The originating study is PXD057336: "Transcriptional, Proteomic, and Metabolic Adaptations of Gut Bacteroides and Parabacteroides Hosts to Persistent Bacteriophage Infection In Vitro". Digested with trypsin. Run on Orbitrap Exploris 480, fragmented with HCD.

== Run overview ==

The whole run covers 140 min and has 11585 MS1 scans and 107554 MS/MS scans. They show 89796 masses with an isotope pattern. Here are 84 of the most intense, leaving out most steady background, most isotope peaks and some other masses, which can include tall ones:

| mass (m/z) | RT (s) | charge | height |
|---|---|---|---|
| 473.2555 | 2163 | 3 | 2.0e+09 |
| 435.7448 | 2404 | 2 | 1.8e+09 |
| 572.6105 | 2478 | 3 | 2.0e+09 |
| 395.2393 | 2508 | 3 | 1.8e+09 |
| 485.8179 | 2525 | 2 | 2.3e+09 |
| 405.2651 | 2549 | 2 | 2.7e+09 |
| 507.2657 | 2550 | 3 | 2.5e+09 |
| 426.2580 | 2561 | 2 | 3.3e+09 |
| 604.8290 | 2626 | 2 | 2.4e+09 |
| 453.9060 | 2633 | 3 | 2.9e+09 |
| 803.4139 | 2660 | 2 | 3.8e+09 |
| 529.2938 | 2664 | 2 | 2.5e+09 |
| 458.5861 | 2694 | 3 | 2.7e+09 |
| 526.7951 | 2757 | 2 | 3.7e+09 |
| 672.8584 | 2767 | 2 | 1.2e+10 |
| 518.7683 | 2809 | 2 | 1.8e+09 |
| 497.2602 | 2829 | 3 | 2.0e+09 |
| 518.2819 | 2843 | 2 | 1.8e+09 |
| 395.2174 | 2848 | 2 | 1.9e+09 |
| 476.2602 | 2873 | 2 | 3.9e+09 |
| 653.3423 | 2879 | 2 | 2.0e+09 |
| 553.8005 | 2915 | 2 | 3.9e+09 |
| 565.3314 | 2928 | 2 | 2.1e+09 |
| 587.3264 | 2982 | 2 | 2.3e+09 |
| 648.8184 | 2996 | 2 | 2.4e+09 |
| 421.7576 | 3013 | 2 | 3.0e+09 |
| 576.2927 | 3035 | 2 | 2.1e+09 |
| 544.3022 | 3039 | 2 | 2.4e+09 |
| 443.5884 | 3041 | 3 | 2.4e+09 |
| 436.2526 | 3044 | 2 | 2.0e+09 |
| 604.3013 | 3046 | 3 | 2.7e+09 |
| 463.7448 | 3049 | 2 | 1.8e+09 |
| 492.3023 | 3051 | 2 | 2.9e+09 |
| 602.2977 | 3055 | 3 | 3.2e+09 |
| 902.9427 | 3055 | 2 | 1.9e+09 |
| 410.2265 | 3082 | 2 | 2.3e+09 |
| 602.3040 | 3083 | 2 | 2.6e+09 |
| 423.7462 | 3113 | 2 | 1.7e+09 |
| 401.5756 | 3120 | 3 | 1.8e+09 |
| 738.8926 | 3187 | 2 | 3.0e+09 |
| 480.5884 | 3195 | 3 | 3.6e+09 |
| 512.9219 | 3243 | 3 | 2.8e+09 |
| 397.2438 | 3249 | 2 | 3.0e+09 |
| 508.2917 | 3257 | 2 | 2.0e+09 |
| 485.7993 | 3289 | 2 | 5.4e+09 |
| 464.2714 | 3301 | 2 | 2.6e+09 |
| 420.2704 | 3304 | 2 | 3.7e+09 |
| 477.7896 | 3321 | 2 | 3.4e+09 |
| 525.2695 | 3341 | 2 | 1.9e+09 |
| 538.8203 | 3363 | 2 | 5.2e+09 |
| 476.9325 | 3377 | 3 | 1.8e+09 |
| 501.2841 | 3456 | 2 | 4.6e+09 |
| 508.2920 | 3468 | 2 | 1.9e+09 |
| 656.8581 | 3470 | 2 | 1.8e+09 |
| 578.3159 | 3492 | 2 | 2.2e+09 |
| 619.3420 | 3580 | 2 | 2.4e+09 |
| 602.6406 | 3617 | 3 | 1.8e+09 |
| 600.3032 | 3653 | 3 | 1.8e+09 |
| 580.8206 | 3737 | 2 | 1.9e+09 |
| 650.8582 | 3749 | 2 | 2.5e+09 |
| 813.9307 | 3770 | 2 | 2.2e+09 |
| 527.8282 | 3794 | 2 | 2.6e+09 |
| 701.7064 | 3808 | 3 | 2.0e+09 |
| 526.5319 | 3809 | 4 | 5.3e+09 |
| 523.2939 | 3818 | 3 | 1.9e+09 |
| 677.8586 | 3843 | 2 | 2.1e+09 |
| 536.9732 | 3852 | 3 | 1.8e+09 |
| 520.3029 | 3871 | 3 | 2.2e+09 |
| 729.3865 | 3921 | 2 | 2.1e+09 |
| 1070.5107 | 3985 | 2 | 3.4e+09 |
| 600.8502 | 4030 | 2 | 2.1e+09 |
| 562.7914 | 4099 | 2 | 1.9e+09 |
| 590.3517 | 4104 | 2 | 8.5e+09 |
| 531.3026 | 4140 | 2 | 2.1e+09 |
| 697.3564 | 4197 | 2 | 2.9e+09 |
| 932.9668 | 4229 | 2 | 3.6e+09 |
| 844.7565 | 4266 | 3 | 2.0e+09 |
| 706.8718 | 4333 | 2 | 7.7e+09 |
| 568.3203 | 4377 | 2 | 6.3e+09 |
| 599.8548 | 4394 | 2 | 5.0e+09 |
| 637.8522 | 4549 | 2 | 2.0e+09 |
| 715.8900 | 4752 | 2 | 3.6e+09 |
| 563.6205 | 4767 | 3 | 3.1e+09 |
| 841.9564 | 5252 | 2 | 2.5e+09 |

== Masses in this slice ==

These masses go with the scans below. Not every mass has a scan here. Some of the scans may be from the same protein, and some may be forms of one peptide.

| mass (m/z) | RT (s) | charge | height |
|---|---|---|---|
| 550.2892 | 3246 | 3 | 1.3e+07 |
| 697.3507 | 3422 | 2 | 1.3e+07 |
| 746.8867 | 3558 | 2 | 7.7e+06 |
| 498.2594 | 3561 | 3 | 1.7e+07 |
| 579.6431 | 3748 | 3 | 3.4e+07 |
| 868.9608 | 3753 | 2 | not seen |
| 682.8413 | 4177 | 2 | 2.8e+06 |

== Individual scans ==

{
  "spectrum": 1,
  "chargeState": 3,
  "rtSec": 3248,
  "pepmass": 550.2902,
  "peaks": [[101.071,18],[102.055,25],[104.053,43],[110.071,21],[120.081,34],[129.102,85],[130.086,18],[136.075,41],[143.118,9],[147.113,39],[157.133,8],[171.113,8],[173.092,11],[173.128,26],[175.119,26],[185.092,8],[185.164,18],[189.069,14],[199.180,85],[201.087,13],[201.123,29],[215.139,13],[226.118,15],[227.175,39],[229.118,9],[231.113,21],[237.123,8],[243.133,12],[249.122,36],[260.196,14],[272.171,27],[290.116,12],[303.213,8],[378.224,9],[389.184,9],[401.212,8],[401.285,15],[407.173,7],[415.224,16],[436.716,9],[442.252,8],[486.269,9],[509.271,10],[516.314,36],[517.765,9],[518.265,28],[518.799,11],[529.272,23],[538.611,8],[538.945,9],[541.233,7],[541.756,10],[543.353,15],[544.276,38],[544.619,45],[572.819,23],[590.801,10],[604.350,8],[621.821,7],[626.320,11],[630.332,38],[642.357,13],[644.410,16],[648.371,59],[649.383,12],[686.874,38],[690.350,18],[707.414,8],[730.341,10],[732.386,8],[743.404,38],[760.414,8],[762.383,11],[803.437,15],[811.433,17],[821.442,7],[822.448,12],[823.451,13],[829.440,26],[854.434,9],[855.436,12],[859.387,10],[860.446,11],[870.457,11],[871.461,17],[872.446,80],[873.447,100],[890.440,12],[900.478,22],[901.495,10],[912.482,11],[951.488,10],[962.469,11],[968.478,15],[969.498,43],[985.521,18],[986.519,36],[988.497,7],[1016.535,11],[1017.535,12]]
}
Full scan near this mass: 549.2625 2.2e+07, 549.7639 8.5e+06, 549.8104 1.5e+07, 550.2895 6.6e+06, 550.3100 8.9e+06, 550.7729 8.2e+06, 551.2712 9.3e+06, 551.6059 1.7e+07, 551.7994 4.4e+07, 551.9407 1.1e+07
Possible sequences:
  EFLDKDEQKDLLR: 99%
Source protein: Sulfate adenylyltransferase subunit 1 (cysN, A0A412Y9H0, Bacteroides intestinalis)
What each peak is: 175.119 -> y1, 401.285 -> y3, 516.314 -> y4, 644.410 -> y5, 1016.535 -> y8, 572.819 -> y9^2, 630.332 -> y10^2, 686.874 -> y11^2, 760.414 -> y12^2, 378.224 -> y6-17^2, 442.252 -> y7-18^2, 621.821 -> y10-17^2, 730.341 -> b6-18, 859.387 -> b7-18, 102.055 -> a1, 249.122 -> a2, 544.619 -> parent-17^3, 101.071 -> Imm-Q, 120.081 -> Imm-F, 1017.535 -> y8 iso1
Likely co-fragmented peptide: ILETIQEPR/2 at m/z 549.81, with 227.175 -> b2, 272.171 -> y2, 401.212 -> y3, 529.272 -> y4, 642.357 -> y5, 743.404 -> y6, 872.446 -> y7

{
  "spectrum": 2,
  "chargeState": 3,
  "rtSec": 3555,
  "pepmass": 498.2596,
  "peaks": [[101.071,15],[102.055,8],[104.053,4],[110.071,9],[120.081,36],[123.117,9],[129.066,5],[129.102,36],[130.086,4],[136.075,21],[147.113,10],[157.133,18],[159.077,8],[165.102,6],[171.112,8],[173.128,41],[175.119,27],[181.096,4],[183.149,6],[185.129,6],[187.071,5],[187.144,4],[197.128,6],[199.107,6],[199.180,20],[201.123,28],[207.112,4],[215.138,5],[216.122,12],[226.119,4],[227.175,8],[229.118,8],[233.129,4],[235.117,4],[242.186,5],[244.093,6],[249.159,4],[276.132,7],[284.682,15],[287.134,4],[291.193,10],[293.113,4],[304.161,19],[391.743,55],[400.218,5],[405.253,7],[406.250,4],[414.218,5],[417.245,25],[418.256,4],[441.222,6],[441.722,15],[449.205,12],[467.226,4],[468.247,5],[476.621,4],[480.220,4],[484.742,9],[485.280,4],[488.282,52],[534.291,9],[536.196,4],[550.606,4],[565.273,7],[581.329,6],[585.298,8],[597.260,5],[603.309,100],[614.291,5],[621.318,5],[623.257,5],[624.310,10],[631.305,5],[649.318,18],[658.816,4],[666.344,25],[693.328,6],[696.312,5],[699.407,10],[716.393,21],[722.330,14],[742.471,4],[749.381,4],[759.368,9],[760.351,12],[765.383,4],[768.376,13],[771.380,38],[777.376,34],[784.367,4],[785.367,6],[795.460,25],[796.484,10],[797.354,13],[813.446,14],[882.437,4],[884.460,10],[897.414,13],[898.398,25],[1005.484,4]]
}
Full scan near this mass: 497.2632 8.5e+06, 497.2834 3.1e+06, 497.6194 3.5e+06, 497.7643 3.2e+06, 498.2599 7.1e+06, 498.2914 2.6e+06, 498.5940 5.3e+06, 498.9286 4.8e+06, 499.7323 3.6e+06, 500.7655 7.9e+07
Possible sequences:
  KLYEDQLDALER: 75%
  KIYEDQLDALER: 20%
Leucine and isoleucine cannot be told apart here.
Source protein: Sulfate adenylyltransferase subunit 1 (cysN, A0A412Y9H0, Bacteroides intestinalis)
What each peak is, taking the likeliest candidate: 175.119 -> y1, 304.161 -> y2, 417.245 -> y3, 488.282 -> y4, 603.309 -> y5, 716.393 -> y6, 242.186 -> b2, 405.253 -> b3, 534.291 -> b4, 649.318 -> b5, 777.376 -> b6, 1005.484 -> b8, 287.134 -> y2-17, 400.218 -> y3-17, 585.298 -> y5-18, 414.218 -> y7-17^2, 631.305 -> b5-18, 759.368 -> b6-18, 760.351 -> b6-17, 749.381 -> a6, 536.196 -> int YEDQ, 101.071 -> Imm-Q, 102.055 -> Imm-E, 136.075 -> Imm-Y

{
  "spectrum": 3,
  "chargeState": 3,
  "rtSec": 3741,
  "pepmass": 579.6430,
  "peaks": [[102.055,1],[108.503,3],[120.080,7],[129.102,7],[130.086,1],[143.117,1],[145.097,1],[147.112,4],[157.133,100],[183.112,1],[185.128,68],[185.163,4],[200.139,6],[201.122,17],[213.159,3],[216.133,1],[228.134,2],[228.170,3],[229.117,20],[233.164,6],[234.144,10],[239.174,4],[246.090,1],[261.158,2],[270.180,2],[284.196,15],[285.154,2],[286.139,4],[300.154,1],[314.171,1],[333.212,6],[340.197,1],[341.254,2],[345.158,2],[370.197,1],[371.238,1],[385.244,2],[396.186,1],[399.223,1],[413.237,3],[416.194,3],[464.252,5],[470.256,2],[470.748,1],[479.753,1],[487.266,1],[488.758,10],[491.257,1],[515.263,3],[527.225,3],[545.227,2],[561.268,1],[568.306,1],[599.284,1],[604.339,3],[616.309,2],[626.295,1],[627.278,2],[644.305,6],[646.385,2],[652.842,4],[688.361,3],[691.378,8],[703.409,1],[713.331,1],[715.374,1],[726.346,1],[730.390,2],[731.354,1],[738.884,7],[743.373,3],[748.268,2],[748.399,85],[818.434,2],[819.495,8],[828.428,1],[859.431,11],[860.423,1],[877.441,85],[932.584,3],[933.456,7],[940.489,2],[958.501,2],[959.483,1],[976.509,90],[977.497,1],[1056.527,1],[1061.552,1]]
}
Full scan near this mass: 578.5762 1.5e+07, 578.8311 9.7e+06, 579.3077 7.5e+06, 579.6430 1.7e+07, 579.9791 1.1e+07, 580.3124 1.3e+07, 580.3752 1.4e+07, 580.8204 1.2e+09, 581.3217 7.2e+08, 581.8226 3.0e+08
Possible sequences:
  FLTAGSVDDGKSTLIGR: 90%
Source protein: Sulfate adenylyltransferase subunit 1 (cysN, A0A412Y9H0, Bacteroides intestinalis)
What each peak is: 646.385 -> y6, 1061.552 -> y10, 652.842 -> y13^2, 688.361 -> y14^2, 738.884 -> y15^2, 261.158 -> b2, 233.164 -> a2, 120.080 -> Imm-F

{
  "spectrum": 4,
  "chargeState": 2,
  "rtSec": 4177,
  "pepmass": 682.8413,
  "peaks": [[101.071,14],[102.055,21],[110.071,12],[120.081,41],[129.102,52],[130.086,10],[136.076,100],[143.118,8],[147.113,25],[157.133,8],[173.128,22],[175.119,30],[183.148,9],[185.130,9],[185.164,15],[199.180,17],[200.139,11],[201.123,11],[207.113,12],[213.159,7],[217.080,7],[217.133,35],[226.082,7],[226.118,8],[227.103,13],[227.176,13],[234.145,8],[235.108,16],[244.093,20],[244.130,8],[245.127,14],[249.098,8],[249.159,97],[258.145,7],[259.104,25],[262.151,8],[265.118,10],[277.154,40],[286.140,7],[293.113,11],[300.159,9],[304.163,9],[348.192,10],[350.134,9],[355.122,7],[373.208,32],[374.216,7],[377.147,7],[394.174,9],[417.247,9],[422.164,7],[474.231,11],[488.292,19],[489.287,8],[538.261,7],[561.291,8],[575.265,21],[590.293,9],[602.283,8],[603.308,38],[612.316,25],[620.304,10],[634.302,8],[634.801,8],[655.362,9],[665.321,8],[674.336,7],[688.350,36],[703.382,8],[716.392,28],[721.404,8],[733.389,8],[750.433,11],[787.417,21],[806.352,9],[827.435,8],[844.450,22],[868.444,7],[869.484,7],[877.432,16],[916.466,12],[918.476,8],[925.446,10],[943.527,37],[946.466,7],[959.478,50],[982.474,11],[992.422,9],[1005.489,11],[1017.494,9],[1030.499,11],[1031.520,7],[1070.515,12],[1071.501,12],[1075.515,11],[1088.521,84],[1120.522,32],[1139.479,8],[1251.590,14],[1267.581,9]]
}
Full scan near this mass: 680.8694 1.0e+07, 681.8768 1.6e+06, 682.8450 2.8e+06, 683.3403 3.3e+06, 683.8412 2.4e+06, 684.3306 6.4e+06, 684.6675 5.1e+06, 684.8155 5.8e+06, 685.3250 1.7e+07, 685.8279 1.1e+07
Possible sequences:
  LYEDQLDALER: 75%
  IYEDQLDALER: 20%
Leucine and isoleucine cannot be told apart here.
Source protein: Sulfate adenylyltransferase subunit 1 (cysN, A0A412Y9H0, Bacteroides intestinalis)
What each peak is, taking the likeliest candidate: 175.119 -> y1, 304.163 -> y2, 417.247 -> y3, 603.308 -> y5, 716.392 -> y6, 844.450 -> y7, 959.478 -> y8, 1088.521 -> y9, 1251.590 -> y10, 277.154 -> b2, 1070.515 -> y9-18, 1071.501 -> y9-17, 249.159 -> a2, 101.071 -> Imm-Q, 102.055 -> Imm-E, 136.076 -> Imm-Y
Likely co-fragmented peptide: DKFQAINEANEVLSDPEK/3 at m/z 683.00, with 147.113 -> y1, 244.130 -> b2, 373.208 -> y3, 575.265 -> y5, 590.293 -> b5, 688.350 -> y6, 703.382 -> b6, 787.417 -> y7, 916.466 -> y8, 946.466 -> b8, 1017.494 -> b9, 1030.499 -> y9

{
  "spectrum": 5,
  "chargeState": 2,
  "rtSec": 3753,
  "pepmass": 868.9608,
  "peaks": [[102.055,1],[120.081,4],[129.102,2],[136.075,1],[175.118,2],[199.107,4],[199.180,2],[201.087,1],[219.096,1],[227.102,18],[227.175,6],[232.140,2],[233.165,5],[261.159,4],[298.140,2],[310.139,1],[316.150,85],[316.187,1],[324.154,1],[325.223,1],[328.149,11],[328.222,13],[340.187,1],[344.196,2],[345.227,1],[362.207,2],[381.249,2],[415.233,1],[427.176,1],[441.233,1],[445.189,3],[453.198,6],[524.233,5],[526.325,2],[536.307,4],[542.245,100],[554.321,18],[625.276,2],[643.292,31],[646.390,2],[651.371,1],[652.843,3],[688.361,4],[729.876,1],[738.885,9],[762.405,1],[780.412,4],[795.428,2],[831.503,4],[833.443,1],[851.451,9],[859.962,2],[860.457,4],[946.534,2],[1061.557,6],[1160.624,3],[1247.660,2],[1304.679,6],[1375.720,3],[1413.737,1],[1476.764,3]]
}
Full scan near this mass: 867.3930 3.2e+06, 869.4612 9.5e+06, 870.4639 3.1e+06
Same neutral mass as scan 3, in a different charge state and at about the same time. The peaks in common include scan 3's b2, y6, y10, y13^2, y14^2 and y15^2.
Possible sequences:
  FLTAGSVDDGKSTLIGR: 99%
Source protein: Sulfate adenylyltransferase subunit 1 (cysN, A0A412Y9H0, Bacteroides intestinalis)
What each peak is: 175.118 -> y1, 232.140 -> y2, 345.227 -> y3, 646.390 -> y6, 831.503 -> y8, 946.534 -> y9, 1061.557 -> y10, 1160.624 -> y11, 1247.660 -> y12, 1304.679 -> y13, 652.843 -> y13^2, 1375.720 -> y14, 688.361 -> y14^2, 1476.764 -> y15, 738.885 -> y15^2, 795.428 -> y16^2, 261.159 -> b2, 362.207 -> b3, 729.876 -> y15-18^2, 344.196 -> b3-18, 415.233 -> b4-18, 233.165 -> a2, 859.962 -> parent-18^2, 860.457 -> parent-17^2, 120.081 -> Imm-F

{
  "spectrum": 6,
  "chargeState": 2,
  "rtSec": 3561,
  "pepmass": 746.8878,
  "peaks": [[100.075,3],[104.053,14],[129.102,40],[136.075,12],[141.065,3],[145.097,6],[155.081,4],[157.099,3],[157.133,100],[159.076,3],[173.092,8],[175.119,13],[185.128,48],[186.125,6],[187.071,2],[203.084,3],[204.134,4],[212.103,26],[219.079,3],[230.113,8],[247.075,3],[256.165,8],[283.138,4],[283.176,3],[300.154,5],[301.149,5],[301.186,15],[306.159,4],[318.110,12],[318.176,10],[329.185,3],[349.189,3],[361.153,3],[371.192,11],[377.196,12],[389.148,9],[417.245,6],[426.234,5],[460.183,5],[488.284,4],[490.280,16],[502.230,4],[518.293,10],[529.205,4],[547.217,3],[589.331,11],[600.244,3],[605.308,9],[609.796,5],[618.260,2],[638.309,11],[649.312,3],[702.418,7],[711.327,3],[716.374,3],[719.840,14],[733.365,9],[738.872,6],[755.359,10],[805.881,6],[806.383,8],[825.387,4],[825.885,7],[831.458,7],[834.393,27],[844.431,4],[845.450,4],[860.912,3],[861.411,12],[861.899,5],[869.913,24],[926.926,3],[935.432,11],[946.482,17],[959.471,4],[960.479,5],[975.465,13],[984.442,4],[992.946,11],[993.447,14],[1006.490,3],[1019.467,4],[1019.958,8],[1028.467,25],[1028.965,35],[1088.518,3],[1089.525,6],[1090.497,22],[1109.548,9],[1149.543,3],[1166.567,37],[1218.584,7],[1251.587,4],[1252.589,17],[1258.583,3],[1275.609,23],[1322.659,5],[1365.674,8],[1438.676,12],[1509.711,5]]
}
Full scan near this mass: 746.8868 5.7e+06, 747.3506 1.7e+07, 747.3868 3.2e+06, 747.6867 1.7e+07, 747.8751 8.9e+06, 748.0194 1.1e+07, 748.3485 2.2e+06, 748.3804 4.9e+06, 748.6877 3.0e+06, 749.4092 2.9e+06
Possible sequences:
  KLYEDQLDALER: 70%
  KIYEDQLDALER: 20%
Leucine and isoleucine cannot be told apart here.
Source protein: Sulfate adenylyltransferase subunit 1 (cysN, A0A412Y9H0, Bacteroides intestinalis)
What each peak is, taking the likeliest candidate: 175.119 -> y1, 417.245 -> y3, 488.284 -> y4, 959.471 -> y8, 1088.518 -> y9, 1251.587 -> y10, 649.312 -> b5, 136.075 -> Imm-Y
Likely co-fragmented peptide: AIADMAGTAYGKDNQQDIAMR/3 at m/z 747.35, with 185.128 -> b2, 256.165 -> b3, 306.159 -> y2, 371.192 -> b4, 377.196 -> y3, 490.280 -> y4, 502.230 -> b5, 605.308 -> y5, 733.365 -> y6, 975.465 -> y8, 1090.497 -> y9, 1218.584 -> y10, 1275.609 -> y11, 1438.676 -> y12, 1509.711 -> y13

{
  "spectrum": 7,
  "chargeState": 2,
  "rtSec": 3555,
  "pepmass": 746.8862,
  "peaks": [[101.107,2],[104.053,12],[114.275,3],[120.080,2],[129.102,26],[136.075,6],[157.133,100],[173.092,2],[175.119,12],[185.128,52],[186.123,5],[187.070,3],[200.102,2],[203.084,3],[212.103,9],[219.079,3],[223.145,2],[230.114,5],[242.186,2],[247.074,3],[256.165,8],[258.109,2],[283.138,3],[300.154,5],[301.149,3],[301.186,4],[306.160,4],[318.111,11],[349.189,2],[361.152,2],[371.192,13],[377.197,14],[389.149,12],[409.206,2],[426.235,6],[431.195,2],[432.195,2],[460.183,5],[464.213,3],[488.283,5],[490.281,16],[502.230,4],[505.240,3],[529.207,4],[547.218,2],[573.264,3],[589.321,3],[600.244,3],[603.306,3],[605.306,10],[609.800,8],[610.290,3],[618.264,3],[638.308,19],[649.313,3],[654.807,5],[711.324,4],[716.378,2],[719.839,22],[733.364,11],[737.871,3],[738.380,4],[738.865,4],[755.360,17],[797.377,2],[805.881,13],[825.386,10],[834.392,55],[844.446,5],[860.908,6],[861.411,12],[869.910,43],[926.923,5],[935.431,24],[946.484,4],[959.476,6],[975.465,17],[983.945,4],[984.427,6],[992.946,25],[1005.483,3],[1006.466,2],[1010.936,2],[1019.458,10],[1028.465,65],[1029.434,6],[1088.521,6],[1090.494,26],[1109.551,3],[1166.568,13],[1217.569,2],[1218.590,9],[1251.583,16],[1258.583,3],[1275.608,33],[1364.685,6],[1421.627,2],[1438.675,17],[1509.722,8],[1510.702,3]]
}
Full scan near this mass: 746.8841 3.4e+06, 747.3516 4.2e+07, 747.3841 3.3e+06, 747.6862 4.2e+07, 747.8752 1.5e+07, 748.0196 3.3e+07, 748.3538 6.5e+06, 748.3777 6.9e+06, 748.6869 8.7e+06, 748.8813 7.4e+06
Possible sequences:
  KLYEDQLDALER: 70%
  KIYEDQLDALER: 20%
Leucine and isoleucine cannot be told apart here.
Source protein: Sulfate adenylyltransferase subunit 1 (cysN, A0A412Y9H0, Bacteroides intestinalis)
What each peak is, taking the likeliest candidate: 175.119 -> y1, 488.283 -> y4, 603.306 -> y5, 844.446 -> y7, 959.476 -> y8, 1088.521 -> y9, 1251.583 -> y10, 1364.685 -> y11, 242.186 -> b2, 649.313 -> b5, 1005.483 -> b8, 101.107 -> a1, 737.871 -> parent-18^2, 738.380 -> parent-17^2, 136.075 -> Imm-Y
Likely co-fragmented peptide: AIADMAGTAYGKDNQQDIAMR/3 at m/z 747.35, with 185.128 -> b2, 256.165 -> b3, 306.160 -> y2, 371.192 -> b4, 377.197 -> y3, 490.281 -> y4, 502.230 -> b5, 605.306 -> y5, 733.364 -> y6, 975.465 -> y8, 1090.494 -> y9, 1218.590 -> y10, 1275.608 -> y11, 1438.675 -> y12

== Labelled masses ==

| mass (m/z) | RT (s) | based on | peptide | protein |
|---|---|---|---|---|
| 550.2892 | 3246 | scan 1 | EFLDKDEQKDLLR | cysN |
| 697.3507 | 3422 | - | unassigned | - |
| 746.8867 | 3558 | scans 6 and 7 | KLYEDQLDALER (I or L uncertain) | cysN |
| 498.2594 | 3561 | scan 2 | KLYEDQLDALER (I or L uncertain) | cysN |
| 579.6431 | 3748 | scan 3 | FLTAGSVDDGKSTLIGR | cysN |
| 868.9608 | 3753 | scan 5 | FLTAGSVDDGKSTLIGR | cysN |
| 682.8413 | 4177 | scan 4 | LYEDQLDALER (I or L uncertain) | cysN |

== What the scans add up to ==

- Scans 1, 2, 3, 4, 5, 6 and 7: 4 peptides of Sulfate adenylyltransferase subunit 1 (cysN, A0A412Y9H0, Bacteroides intestinalis). These scans cover residues 11-40 and 47-58 of its 487 residues.